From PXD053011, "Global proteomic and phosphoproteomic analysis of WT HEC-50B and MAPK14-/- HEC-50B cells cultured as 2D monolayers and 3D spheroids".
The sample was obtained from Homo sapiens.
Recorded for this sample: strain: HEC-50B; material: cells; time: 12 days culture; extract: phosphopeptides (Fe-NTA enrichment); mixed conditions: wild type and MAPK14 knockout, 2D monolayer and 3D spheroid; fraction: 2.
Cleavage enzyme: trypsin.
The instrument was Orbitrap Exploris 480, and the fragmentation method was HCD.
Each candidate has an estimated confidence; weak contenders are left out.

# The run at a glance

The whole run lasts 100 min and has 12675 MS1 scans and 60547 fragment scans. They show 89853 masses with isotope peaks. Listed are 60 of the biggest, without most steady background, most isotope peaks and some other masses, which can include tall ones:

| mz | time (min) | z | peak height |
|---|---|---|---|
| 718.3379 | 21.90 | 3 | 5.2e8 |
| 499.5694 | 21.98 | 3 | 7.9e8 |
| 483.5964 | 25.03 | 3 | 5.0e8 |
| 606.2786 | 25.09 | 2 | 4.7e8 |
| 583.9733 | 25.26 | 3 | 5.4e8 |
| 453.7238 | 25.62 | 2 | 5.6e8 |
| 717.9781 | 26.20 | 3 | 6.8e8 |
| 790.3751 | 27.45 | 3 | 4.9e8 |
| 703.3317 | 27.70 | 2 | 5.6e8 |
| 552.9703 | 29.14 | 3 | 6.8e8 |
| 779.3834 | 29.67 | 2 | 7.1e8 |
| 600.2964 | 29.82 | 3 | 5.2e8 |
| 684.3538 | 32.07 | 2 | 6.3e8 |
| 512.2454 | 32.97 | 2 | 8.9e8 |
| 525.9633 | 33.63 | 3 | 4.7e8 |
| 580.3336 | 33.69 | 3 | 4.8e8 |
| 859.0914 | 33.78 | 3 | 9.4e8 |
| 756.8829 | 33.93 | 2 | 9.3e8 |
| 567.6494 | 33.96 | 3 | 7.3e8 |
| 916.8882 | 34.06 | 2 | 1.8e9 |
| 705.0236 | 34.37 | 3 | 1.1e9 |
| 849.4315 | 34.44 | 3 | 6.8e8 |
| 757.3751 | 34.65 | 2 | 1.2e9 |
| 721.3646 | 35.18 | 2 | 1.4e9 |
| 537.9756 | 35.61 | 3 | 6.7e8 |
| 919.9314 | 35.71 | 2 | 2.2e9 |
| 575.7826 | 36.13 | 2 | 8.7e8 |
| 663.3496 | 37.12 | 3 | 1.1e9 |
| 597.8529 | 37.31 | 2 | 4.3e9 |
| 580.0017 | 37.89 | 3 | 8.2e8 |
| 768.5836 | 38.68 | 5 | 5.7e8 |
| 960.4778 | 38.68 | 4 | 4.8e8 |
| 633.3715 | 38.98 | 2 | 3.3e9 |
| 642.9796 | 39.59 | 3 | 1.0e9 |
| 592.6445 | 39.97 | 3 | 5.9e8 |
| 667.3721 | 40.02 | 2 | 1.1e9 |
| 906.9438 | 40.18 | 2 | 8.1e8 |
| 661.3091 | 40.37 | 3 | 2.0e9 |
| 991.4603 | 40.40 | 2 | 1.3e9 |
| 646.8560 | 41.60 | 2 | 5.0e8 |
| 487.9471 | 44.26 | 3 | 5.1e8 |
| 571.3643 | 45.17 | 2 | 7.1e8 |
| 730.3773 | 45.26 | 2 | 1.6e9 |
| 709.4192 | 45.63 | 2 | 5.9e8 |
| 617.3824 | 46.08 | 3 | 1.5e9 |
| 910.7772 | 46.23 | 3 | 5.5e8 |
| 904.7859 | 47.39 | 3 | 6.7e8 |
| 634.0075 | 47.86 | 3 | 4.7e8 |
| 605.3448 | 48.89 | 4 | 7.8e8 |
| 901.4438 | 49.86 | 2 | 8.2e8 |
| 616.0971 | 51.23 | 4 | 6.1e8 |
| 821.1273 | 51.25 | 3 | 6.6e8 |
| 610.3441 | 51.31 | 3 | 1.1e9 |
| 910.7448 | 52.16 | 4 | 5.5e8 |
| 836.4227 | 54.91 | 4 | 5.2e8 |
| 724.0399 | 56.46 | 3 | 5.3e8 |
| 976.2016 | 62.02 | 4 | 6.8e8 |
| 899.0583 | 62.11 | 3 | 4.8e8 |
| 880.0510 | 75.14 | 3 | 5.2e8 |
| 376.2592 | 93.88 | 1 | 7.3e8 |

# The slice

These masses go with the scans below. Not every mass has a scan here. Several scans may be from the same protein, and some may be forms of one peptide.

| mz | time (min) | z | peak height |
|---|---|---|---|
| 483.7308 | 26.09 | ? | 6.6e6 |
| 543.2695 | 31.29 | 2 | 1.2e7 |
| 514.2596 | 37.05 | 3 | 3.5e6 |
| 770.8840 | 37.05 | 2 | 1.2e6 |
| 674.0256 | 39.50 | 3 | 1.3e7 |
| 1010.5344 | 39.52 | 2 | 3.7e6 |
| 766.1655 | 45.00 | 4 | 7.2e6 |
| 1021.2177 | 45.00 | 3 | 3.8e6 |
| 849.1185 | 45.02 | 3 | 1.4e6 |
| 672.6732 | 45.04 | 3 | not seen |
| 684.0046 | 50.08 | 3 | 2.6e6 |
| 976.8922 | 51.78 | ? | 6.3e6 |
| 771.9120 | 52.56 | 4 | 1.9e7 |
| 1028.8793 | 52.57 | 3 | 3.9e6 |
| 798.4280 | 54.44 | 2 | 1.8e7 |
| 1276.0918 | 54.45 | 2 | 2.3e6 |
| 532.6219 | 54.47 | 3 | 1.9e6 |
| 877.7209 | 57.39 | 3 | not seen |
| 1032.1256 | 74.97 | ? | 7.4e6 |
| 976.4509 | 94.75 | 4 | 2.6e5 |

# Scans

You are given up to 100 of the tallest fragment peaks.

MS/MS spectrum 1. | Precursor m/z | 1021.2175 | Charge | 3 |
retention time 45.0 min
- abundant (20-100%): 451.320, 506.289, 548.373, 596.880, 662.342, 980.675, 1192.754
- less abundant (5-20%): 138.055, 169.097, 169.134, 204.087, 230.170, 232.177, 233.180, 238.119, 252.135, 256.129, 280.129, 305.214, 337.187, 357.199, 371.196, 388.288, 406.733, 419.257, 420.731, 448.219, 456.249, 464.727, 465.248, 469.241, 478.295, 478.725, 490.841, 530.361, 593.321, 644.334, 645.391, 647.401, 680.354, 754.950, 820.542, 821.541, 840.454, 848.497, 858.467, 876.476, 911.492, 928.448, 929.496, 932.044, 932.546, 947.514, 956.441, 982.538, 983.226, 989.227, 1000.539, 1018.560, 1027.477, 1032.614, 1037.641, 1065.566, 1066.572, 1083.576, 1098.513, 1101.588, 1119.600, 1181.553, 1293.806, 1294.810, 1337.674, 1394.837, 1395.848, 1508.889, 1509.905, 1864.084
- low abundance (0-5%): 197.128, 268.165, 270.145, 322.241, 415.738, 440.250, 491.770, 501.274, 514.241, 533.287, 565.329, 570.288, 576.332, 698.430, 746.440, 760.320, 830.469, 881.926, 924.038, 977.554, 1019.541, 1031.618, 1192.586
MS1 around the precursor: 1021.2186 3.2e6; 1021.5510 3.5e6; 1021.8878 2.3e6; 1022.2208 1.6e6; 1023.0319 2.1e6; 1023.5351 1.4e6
Call: [+304.2071]-NSSS[+79.9663]PVAATPASVNTTPDK[+304.2071]PK[+304.2071]
Certainty: confident
Could also be: none close
From: Transcription factor HES-1 (HES1, Q14469)
Ion assignments: 662.342 = b4-H3PO4 | 548.373 = y2 | 1192.754 = y5 | 451.320 = y1 | 980.675 = y3 | 596.880 = y5^2 | 506.289 = b2 | 490.841 = y3^2 | 1181.553 = b9-H2O | 305.214 = whole tag | 419.257 = b1 | 956.441 = b6 | 1027.477 = b7 | 252.135 = internal-ATP-H2O | 238.119 = internal-PAS-H2O | 256.129 = internal-PAS | 593.321 = b3 | 1098.513 = b8 | 645.391 = internal-PDK[+304.2071] | 1294.810 = y6 13C | 1101.588 = b9-H3PO4 | 1293.806 = y6 | 169.097 = internal-PA | 1509.905 = y8 13C | 647.401 = y6^2 | 530.361 = y2-H2O | 169.134 = internal-PV-CO | 858.467 = b6-H3PO4 | 929.496 = b7-H3PO4 | 928.448 = a6 | 1000.539 = b8-H3PO4 | 932.044 = y12^2 | 469.241 = internal-PASVN | 1508.889 = y8 | 1395.848 = y7 13C | 754.950 = y8^2 | 478.295 = a2 | 1394.837 = y7 | 270.145 = internal-ATP | 746.440 = y8-NH3^2 | 440.250 = internal-PVAAT | 570.288 = internal-PASVNT | 565.329 = a3 | 197.128 = internal-PV | 268.165 = internal-PVA | 760.320 = b4

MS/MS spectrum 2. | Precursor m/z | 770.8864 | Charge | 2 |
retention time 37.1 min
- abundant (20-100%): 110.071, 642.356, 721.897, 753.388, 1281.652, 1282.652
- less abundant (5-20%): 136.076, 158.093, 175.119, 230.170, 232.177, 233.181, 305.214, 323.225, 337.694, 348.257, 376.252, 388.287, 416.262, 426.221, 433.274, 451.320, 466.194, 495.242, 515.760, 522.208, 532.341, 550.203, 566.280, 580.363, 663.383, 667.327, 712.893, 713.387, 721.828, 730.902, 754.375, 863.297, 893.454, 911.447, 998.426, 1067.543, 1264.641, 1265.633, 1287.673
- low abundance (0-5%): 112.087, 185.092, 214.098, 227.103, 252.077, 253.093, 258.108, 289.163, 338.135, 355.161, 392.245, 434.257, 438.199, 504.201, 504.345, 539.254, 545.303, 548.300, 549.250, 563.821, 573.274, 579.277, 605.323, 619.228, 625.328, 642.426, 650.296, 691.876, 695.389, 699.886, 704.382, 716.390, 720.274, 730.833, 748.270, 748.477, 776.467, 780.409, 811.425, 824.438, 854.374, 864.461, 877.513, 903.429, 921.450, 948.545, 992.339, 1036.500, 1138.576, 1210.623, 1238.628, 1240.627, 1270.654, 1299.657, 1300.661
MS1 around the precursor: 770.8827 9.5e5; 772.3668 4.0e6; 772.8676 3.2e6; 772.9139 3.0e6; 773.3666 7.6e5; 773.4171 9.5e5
Call: [+304.2071]-AGVMITAS[+79.9663]HNR
Certainty: confident
Could also be: none close
From: Glucose 1,6-bisphosphate synthase (PGM2L1, Q6PCE3)
Ion assignments: 721.897 = precursor-H3PO4^2 | 110.071 = Imm-H | 175.119 = y1 | 305.214 = whole tag | 663.383 = b4 | 1067.543 = y10-H3PO4 | 911.447 = y8-H3PO4 | 426.221 = y3 | 532.341 = b3 | 376.252 = b1 | 566.280 = y5-H3PO4 | 348.257 = a1 | 667.327 = y6-H3PO4 | 158.093 = y1-NH3 | 433.274 = b2 | 495.242 = y4-H3PO4 | 776.467 = b5 | 112.087 = Imm-R-NH3 | 780.409 = y7-H3PO4 | 504.345 = a3 | 877.513 = b6 | 289.163 = y2 | 948.545 = b7 | 748.477 = a5

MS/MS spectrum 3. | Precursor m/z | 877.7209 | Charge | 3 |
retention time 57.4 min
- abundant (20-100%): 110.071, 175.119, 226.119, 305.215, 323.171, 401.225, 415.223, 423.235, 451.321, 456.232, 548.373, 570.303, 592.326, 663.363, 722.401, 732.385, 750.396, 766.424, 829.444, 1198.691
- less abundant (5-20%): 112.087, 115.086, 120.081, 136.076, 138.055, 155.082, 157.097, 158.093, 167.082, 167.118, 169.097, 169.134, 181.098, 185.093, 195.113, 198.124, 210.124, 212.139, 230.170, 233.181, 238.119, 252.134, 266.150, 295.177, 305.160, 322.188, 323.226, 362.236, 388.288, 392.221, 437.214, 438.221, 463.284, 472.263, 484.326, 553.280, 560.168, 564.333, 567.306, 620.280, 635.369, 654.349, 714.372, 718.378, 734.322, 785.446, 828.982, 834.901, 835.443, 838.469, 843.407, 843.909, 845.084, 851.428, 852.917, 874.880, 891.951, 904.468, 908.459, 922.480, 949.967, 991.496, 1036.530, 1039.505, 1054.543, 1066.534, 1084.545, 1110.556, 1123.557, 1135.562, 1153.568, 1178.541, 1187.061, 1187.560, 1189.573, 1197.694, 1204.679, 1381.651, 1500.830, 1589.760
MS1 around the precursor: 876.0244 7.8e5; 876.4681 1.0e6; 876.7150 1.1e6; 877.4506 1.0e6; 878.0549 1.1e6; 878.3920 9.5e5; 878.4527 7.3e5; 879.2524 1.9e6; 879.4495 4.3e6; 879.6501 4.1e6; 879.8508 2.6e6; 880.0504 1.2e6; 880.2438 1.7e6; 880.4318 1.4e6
Call: [+304.2071]-GTEAS[+79.9663]PPQNNSGSSS[+79.9663]PVFTFR
Certainty: probable
Could also be: [+304.2071]-GTEAS[+79.9663]PPQNNSGSS[+79.9663]SPVFTFR, unlikely
The doubt is over which residue is modified.
From: Calmodulin-regulated spectrin-associated protein 3 (CAMSAP3, Q9P1Y5)
Ion assignments (top candidate): 592.326 = b3 | 766.424 = y6 | 732.385 = b5-H3PO4 | 663.363 = b4 | 570.303 = y4 | 175.119 = y1 | 423.235 = y3 | 305.215 = whole tag | 829.444 = b6-H3PO4 | 323.171 = internal-PPQ | 463.284 = b2 | 1066.534 = y10-H3PO4 | 922.480 = y8-H3PO4 | 322.188 = y2 | 635.369 = a4 | 564.333 = a3 | 835.443 = y7-H3PO4 | 112.087 = Imm-R-NH3 | 1153.568 = y11-H3PO4 | 362.236 = b1 | 120.081 = Imm-F | 437.214 = internal-PPQN | 1054.543 = b8-H3PO4 | 1381.651 = y13-H3PO4 | 553.280 = y4-NH3 | 305.160 = y2-NH3 | 158.093 = y1-NH3

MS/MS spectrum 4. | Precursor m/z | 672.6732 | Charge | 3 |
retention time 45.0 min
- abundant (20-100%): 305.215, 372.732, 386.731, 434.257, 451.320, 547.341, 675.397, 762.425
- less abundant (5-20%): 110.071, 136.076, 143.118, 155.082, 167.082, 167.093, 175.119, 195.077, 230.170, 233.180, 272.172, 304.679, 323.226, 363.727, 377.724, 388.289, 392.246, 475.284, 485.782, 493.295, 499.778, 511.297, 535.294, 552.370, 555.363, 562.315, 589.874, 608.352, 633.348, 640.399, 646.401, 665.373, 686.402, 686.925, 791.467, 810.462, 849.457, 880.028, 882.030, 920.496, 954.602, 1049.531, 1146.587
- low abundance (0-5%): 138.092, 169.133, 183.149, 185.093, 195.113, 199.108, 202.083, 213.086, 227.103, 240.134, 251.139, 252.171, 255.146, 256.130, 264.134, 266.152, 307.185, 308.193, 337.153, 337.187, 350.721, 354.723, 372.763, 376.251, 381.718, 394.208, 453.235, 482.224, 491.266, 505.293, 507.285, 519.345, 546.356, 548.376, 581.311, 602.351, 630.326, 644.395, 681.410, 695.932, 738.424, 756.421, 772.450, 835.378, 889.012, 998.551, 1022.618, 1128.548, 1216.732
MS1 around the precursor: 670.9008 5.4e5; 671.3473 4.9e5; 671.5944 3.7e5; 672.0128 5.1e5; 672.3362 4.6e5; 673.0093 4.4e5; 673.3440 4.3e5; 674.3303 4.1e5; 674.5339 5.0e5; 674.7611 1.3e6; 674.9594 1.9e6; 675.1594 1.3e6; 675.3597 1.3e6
Call: [+304.2071]-STLS[+79.9663]PPEASPGPPAAPR
Certainty: confident
Could also be: none close
From: PWWP domain-containing protein 2B (PWWP2B, Q6NUJ5)
Ion assignments: 762.425 = y8 | 305.215 = whole tag | 675.397 = b4-H3PO4 | 1146.587 = y12 | 511.297 = y5 | 304.679 = y6^2 | 665.373 = y7 | 272.172 = y2 | 849.457 = y9 | 493.295 = b2 | 920.496 = y10 | 392.246 = b1 | 608.352 = y6 | 175.119 = y1 | 1049.531 = y11 | 475.284 = b2-H2O | 482.224 = internal-PPEAS | 998.551 = b7-H3PO4 | 266.152 = internal-PPA | 240.134 = internal-PAA | 337.187 = internal-PPAA | 772.450 = b5-H3PO4 | 381.718 = y8^2 | 255.146 = y2-NH3 | 256.130 = internal-ASP

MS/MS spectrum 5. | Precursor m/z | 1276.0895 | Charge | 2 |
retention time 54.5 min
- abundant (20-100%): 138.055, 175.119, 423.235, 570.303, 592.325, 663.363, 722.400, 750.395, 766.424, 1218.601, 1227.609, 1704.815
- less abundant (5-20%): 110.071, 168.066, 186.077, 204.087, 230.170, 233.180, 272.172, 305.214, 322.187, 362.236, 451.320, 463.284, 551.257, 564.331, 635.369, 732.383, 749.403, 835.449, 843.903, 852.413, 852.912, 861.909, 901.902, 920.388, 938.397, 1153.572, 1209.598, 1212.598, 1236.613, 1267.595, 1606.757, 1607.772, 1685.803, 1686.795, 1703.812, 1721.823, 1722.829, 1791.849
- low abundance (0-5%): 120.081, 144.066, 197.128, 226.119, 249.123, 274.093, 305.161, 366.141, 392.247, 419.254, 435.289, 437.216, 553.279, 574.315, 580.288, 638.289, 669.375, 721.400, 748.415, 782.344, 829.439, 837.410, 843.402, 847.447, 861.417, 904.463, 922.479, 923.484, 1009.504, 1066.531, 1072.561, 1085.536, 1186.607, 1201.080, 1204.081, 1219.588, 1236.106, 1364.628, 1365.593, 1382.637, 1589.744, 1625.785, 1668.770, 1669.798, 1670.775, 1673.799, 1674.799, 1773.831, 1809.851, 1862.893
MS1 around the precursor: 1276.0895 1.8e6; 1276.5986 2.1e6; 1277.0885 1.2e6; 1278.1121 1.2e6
Compared with scan 3, the neutral mass is about 79.98 Da lighter. Shared peaks include that scan's b2, b3, b4, y1, y2, y3, y4 and y6.
Call: [+304.2071]-GTEASPPQNNSGSSS[+79.9663]PVFTFR
Certainty: confident
Could also be: none close
From: Calmodulin-regulated spectrin-associated protein 3 (CAMSAP3, Q9P1Y5)
Ion assignments: 766.424 = y6 | 750.395 = b5 | 663.363 = b4 | 592.325 = b3 | 1704.815 = y16-H3PO4 13C | 722.400 = a5 | 175.119 = y1 | 570.303 = y4 | 423.235 = y3 | 732.383 = b5-H2O | 1703.812 = y16-H3PO4 | 635.369 = a4 | 362.236 = b1 | 564.331 = a3 | 463.284 = b2 | 305.214 = whole tag | 322.187 = y2 | 1607.772 = y15-H3PO4 13C | 852.413 = y16-H3PO4^2 | 835.449 = y7-H3PO4 | 1153.572 = y11-H3PO4 | 749.403 = y6-NH3 | 551.257 = internal-PPQNN | 1606.757 = y15-H3PO4 | 197.128 = internal-PV | 553.279 = y4-NH3 | 249.123 = internal-FT | 1072.561 = b8 | 1186.607 = b9 | 638.289 = internal-PPQNNS | 1009.504 = y9-H3PO4 | 923.484 = y8-H3PO4 13C | 305.161 = y2-NH3 | 1066.531 = y10-H3PO4 | 574.315 = b3-H2O | 922.479 = y8-H3PO4 | 435.289 = a2 | 847.447 = b6 | 829.439 = b6-H2O | 437.216 = internal-PPQN | 120.081 = Imm-F | 226.119 = internal-PQ | 748.415 = y6-H2O | 669.375 = y5 | 1365.593 = y12

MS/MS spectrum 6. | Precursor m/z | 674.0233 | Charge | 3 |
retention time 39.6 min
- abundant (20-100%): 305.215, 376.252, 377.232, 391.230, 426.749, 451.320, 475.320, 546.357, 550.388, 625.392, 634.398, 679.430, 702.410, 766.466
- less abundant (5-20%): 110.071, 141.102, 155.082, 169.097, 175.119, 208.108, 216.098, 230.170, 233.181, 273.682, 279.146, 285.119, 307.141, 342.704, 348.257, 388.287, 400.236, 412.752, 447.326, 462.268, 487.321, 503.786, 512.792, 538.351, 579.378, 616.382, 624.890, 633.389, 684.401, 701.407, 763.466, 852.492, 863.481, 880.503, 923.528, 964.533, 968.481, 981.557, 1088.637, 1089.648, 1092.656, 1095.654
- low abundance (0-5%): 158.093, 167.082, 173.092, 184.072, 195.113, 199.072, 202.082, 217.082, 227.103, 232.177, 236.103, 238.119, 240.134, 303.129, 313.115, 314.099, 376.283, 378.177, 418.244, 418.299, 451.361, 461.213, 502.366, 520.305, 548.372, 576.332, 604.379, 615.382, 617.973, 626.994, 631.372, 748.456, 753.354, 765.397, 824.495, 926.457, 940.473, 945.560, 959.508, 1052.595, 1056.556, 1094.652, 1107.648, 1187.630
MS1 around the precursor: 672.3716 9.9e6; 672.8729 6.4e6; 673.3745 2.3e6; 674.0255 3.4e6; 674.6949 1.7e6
Call: [+304.2071]-AVASS[+79.9663]PAATNSEVK[+304.2071]
Certainty: confident
Could also be: none close
From: Calmodulin-regulated spectrin-associated protein 3 (CAMSAP3, Q9P1Y5)
Ion assignments: 451.320 = y1 | 546.357 = b3 | 702.410 = b5-H3PO4 | 550.388 = y2 | 475.320 = b2 | 766.466 = y4 | 679.430 = y3 | 376.252 = b1 | 305.215 = whole tag | 880.503 = y5 | 216.098 = internal-TN | 633.389 = b4 | 981.557 = y6 | 447.326 = a2 | 863.481 = y5-NH3 | 968.481 = b7 | 169.097 = internal-PA | 155.082 = internal-AT-H2O | 348.257 = a1 | 964.533 = y6-NH3 | 141.102 = internal-PA-CO | 285.119 = internal-TNS-H2O | 202.082 = internal-NS | 1052.595 = y7 | 240.134 = internal-PAA | 615.382 = b4-H2O | 303.129 = internal-TNS | 199.072 = internal-SE-H2O | 184.072 = internal-NS-H2O | 217.082 = internal-SE | 748.456 = y4-H2O | 173.092 = internal-AT

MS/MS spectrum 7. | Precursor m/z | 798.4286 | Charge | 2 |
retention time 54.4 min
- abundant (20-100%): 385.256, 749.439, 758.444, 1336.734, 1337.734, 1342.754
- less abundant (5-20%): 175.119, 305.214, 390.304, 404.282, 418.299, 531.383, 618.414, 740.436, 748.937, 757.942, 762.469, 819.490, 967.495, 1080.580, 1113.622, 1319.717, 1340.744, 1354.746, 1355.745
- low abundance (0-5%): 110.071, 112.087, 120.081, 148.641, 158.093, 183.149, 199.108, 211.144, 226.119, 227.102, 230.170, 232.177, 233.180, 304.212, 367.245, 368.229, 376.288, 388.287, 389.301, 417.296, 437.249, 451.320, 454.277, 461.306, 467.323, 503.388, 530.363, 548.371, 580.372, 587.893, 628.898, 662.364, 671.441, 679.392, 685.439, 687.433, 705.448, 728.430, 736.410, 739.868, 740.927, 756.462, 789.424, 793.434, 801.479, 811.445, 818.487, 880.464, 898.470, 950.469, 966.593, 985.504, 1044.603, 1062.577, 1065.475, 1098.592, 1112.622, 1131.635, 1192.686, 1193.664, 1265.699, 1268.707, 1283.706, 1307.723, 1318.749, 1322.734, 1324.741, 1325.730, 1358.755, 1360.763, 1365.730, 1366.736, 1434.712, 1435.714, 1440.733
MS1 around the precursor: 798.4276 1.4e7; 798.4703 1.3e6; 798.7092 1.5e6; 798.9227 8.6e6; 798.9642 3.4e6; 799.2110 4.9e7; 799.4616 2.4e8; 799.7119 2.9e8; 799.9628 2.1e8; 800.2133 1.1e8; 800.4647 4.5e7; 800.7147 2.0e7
Call: [+304.2071]-LLSSGGPQS[+79.9663]PLR
Certainty: confident
Could also be: none close
From: Calmodulin-regulated spectrin-associated protein 3 (CAMSAP3, Q9P1Y5)
Ion assignments: 749.439 = precursor-H3PO4^2 | 385.256 = y3 | 418.299 = b1 | 1080.580 = y11-H3PO4 | 175.119 = y1 | 967.495 = y10-H3PO4 | 819.490 = b6 | 531.383 = b2 | 305.214 = whole tag | 1113.622 = b9-H3PO4 | 390.304 = a1 | 762.469 = b5 | 618.414 = b3 | 793.434 = y8-H3PO4 | 880.464 = y9-H3PO4 | 1044.603 = b8 | 368.229 = y3-NH3 | 736.410 = y7-H3PO4 | 679.392 = y6-H3PO4 | 454.277 = y4-H3PO4 | 705.448 = b4 | 789.424 = precursor-H2O^2 | 183.149 = internal-PL-CO | 112.087 = Imm-R-NH3 | 158.093 = y1-NH3 | 367.245 = y3-H2O | 211.144 = internal-PL | 1065.475 = y10 | 226.119 = internal-PQ | 503.388 = a2 | 801.479 = b6-H2O | 687.433 = b4-H2O

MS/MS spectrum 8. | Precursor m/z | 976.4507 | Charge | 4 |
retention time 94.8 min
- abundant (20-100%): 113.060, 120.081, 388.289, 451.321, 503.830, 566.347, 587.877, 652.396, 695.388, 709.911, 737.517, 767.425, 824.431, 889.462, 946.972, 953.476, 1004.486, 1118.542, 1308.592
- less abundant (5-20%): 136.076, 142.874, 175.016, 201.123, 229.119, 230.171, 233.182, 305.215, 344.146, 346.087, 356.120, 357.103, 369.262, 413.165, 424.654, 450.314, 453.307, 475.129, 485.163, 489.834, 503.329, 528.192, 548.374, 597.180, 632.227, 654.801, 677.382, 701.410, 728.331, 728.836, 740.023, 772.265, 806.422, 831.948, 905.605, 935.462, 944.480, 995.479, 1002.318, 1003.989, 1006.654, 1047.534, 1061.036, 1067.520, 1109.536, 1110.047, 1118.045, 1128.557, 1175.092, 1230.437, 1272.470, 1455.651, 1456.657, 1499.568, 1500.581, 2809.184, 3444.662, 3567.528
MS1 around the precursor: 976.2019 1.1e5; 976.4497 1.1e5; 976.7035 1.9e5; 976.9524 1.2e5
Call: none found

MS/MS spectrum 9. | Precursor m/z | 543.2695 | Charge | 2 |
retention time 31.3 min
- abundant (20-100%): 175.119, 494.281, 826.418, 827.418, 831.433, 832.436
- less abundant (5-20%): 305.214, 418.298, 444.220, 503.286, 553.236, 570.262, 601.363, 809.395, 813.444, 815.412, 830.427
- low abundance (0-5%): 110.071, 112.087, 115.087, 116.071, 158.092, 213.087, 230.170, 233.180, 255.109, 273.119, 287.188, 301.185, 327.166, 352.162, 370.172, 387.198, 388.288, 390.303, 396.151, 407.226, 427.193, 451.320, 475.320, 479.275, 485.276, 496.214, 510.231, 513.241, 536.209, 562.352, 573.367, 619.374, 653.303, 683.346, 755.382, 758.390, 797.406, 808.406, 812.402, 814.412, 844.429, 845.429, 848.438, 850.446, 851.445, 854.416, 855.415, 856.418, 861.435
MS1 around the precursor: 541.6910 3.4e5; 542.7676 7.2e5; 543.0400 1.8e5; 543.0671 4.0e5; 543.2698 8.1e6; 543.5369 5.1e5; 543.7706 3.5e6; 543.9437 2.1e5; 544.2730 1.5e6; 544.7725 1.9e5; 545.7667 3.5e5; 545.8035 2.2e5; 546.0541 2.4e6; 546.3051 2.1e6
Call: [+304.2071]-LGS[+79.9663]GPDR
Certainty: confident
Could also be: none close
From: PWWP domain-containing protein 2B (PWWP2B, Q6NUJ5)
Ion assignments: 494.281 = precursor-H3PO4^2 | 175.119 = y1 | 601.363 = b4-H3PO4 | 444.220 = y4 | 813.444 = b6-H3PO4 | 418.298 = b1 | 305.214 = whole tag | 570.262 = y6-H3PO4 | 112.087 = Imm-R-NH3 | 158.092 = y1-NH3 | 370.172 = y3-NH3 | 475.320 = b2 | 390.303 = a1 | 387.198 = y3 | 513.241 = y5-H3PO4 | 213.087 = internal-PD | 273.119 = y2-NH3 | 427.193 = y4-NH3

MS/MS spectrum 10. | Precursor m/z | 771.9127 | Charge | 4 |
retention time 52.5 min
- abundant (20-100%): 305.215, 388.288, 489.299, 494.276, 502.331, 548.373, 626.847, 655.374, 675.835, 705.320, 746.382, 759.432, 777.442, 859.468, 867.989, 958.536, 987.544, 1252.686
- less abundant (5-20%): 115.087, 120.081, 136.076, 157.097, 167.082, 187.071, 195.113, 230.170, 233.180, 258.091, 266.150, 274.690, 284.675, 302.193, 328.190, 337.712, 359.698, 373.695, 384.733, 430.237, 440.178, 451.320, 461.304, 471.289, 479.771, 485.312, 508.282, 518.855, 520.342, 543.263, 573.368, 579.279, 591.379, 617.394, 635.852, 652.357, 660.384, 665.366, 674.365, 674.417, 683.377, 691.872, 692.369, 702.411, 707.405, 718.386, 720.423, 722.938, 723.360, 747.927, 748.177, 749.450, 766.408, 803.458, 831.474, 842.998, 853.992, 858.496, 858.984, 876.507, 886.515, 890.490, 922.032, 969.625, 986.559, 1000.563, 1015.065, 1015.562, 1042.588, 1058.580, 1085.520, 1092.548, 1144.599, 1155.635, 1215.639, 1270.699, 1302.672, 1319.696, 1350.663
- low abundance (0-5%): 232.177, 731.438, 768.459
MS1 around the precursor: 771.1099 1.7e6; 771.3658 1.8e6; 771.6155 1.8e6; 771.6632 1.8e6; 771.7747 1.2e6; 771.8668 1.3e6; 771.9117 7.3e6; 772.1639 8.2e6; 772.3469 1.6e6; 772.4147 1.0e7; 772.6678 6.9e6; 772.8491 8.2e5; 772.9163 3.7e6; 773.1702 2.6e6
Call: [+304.2071]-PSPC[+57.0215]LVGEASK[+304.2071]PPAPSEGS[+79.9663]PK[+304.2071]
Certainty: confident
Could also be: none close
From: Calmodulin-regulated spectrin-associated protein 3 (CAMSAP3, Q9P1Y5)
Ion assignments: 746.382 = b4 | 548.373 = y2 | 859.468 = b5 | 489.299 = b2 | 626.847 = y10-H3PO4^2 | 867.989 = b11^2 | 1252.686 = y10-H3PO4 | 675.835 = y10^2 | 305.215 = whole tag | 987.544 = y7-H3PO4 | 958.536 = b6 | 502.331 = internal-SK[+304.2071]-H2O | 494.276 = y7-H3PO4^2 | 451.320 = y1 | 471.289 = b2-H2O | 674.417 = y4-H3PO4 | 831.474 = a5 | 520.342 = internal-SK[+304.2071] | 266.150 = internal-PPA | 1015.562 = b7 | 858.984 = b11-H2O^2 | 461.304 = a2 | 1350.663 = y10 | 274.690 = y2^2 | 573.368 = internal-ASK[+304.2071]-H2O | 1155.635 = y9-H3PO4 | 718.386 = a4 | 337.712 = y4-H3PO4^2 | 1015.065 = y15-H3PO4^2 | 543.263 = y7^2 | 187.071 = internal-GE | 1085.520 = y7 | 1058.580 = y8-H3PO4 | 591.379 = internal-ASK[+304.2071] | 1144.599 = b8 | 617.394 = y3-H3PO4 | 886.515 = y12-H3PO4^2 | 579.279 = internal-PPAPSE | 195.113 = internal-PP | 258.091 = internal-PC[+57.0215] | 890.490 = y6-H3PO4 | 1000.563 = b14^2 | 157.097 = internal-VG | 842.998 = y11-H3PO4^2 | 1302.672 = b10 | 1215.639 = b9 | 922.032 = y13-H3PO4^2 | 803.458 = y5-H3PO4 | 720.423 = internal-EASK[+304.2071] | 986.559 = y14-H3PO4^2

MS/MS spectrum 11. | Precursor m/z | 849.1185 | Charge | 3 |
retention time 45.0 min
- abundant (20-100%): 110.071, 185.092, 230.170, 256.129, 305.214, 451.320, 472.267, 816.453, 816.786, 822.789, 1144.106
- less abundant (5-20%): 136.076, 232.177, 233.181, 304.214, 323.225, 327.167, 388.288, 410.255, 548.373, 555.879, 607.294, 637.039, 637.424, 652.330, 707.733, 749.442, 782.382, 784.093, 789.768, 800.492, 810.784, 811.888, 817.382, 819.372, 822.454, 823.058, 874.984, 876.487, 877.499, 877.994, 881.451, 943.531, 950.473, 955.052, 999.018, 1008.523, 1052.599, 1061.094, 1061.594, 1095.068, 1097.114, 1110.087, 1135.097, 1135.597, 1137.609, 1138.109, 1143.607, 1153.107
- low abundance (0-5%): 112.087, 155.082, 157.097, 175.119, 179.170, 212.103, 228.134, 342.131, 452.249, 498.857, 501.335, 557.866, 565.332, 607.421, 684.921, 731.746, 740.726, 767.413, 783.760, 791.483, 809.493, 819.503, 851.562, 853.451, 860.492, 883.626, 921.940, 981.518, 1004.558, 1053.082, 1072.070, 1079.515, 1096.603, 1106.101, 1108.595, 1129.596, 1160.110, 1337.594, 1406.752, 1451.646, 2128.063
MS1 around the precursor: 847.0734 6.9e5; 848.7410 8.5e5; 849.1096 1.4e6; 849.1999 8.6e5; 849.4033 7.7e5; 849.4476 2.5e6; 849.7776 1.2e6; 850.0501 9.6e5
Call: [+42.0106]-AAAAPDSRVS[+79.9663]EEENLK[+304.2071]K[+304.2071]
Certainty: probable
Could also be: none close
From: RRP15-like protein (RRP15, Q9Y3B9)
Ion assignments: 816.786 = precursor-H3PO4^3 13C | 816.453 = precursor-H3PO4^3 | 256.129 = b3 | 451.320 = y1 | 185.092 = b2 | 305.214 = whole tag | 1061.594 = y13-H3PO4^2 13C | 950.473 = b10-H3PO4 | 782.382 = b8 | 1110.087 = y13^2 | 1061.094 = y13-H3PO4^2 | 749.442 = y7^2 | 955.052 = y11-H3PO4^2 | 999.018 = b16-H3PO4^2 | 327.167 = b4 | 555.879 = y4^2 | 881.451 = b9 | 1096.603 = y14-H3PO4^2 | 1079.515 = b11-H3PO4 | 853.451 = a9 | 498.857 = y3^2 | 1451.646 = b14-H3PO4 | 883.626 = y2 | 684.921 = y6^2 | 228.134 = a3 | 1337.594 = b13-H3PO4 | 112.087 = Imm-R-NH3 | 157.097 = a2

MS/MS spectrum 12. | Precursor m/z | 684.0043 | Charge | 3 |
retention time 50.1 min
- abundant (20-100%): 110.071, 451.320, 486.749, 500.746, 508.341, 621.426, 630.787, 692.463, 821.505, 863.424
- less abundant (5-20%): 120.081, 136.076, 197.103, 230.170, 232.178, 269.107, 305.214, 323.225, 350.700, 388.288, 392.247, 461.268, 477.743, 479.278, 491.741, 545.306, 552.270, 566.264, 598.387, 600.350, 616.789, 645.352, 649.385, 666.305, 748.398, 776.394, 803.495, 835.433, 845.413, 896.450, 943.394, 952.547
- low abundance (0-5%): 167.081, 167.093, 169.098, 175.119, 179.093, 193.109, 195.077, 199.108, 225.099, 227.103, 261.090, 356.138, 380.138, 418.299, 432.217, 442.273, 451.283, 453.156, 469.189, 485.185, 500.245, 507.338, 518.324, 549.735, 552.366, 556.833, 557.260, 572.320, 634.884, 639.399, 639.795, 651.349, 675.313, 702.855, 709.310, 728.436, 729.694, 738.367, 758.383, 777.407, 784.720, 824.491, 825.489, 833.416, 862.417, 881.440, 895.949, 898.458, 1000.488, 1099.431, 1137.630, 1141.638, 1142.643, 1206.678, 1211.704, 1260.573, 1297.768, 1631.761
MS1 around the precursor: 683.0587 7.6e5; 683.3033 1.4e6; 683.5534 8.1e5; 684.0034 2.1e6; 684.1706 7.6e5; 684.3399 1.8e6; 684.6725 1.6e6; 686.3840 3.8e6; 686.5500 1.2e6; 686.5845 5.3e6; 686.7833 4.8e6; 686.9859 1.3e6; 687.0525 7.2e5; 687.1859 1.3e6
Call: [+304.2071]-SSPS[+79.9663]MSHMEALGK[+304.2071]
Certainty: probable
Could also be: none close
From: Calmodulin-regulated spectrin-associated protein 3 (CAMSAP3, Q9P1Y5)
Ion assignments: 110.071 = Imm-H | 508.341 = y2 | 863.424 = b6-H3PO4 | 500.746 = b7-H3PO4^2 | 630.787 = b9-H3PO4^2 | 451.320 = y1 | 692.463 = y4 | 821.505 = y5 | 621.426 = y3 | 666.305 = b10-H3PO4^2 | 479.278 = b2 | 776.394 = b5-H3PO4 | 952.547 = y6 | 305.214 = whole tag | 566.264 = b8-H3PO4^2 | 392.247 = b1 | 197.103 = internal-SH-CO | 645.352 = b4-H3PO4 | 461.268 = b2-H2O | 803.495 = y5-H2O | 269.107 = internal-HM | 545.306 = y7^2 | 943.394 = b6-H2O | 651.349 = precursor-H3PO4^3 | 1000.488 = b7-H3PO4 | 451.283 = a2 | 261.090 = internal-ME | 356.138 = internal-MSH | 225.099 = internal-SH | 469.189 = internal-HMEA | 485.185 = internal-SHME | 549.735 = b7^2 | 1260.573 = b9-H3PO4

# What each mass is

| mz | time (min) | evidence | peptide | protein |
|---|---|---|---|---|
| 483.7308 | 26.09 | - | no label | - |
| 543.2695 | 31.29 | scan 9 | [+304.2071]-LGS[+79.9663]GPDR | PWWP2B |
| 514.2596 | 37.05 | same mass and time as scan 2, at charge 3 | [+304.2071]-AGVMITAS[+79.9663]HNR | PGM2L1 |
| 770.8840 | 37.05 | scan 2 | [+304.2071]-AGVMITAS[+79.9663]HNR | PGM2L1 |
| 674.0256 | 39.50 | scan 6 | [+304.2071]-AVASS[+79.9663]PAATNSEVK[+304.2071] | CAMSAP3 |
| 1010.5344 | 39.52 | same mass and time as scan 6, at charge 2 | [+304.2071]-AVASS[+79.9663]PAATNSEVK[+304.2071] | CAMSAP3 |
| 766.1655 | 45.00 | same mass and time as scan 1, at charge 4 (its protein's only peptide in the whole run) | [+304.2071]-NSSS[+79.9663]PVAATPASVNTTPDK[+304.2071]PK[+304.2071] | HES1 (rests on one peptide) |
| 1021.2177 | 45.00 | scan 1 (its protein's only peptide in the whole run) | [+304.2071]-NSSS[+79.9663]PVAATPASVNTTPDK[+304.2071]PK[+304.2071] | HES1 (rests on one peptide) |
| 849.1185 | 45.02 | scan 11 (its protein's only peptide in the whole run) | [+42.0106]-AAAAPDSRVS[+79.9663]EEENLK[+304.2071]K[+304.2071] | RRP15 (rests on one peptide) |
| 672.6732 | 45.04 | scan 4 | [+304.2071]-STLS[+79.9663]PPEASPGPPAAPR | PWWP2B |
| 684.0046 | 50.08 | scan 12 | [+304.2071]-SSPS[+79.9663]MSHMEALGK[+304.2071] | CAMSAP3 |
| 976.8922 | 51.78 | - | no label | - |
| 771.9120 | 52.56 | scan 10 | [+304.2071]-PSPC[+57.0215]LVGEASK[+304.2071]PPAPSEGS[+79.9663]PK[+304.2071] | CAMSAP3 |
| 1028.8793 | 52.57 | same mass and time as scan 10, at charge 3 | [+304.2071]-PSPC[+57.0215]LVGEASK[+304.2071]PPAPSEGS[+79.9663]PK[+304.2071] | CAMSAP3 |
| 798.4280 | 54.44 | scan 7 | [+304.2071]-LLSSGGPQS[+79.9663]PLR | CAMSAP3 |
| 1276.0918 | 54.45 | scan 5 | [+304.2071]-GTEASPPQNNSGSSS[+79.9663]PVFTFR | CAMSAP3 |
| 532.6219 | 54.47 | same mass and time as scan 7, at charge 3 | [+304.2071]-LLSSGGPQS[+79.9663]PLR | CAMSAP3 |
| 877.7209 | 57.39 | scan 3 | [+304.2071]-GTEAS[+79.9663]PPQNNSGSSS[+79.9663]PVFTFR (site uncertain) | CAMSAP3 |
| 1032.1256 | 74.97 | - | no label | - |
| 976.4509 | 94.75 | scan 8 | no label | - |

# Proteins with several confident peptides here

- Scans 3, 5, 6, 7, 10 and 12: 5 peptides of Calmodulin-regulated spectrin-associated protein 3 (CAMSAP3, Q9P1Y5). These scans cover residues 337-357, 360-371, 379-391 and 529-563 of its 1249 residues.
- Scans 4 and 9: 2 peptides of PWWP domain-containing protein 2B (PWWP2B, Q6NUJ5). These scans cover residues 183-199 and 204-210 of its 590 residues.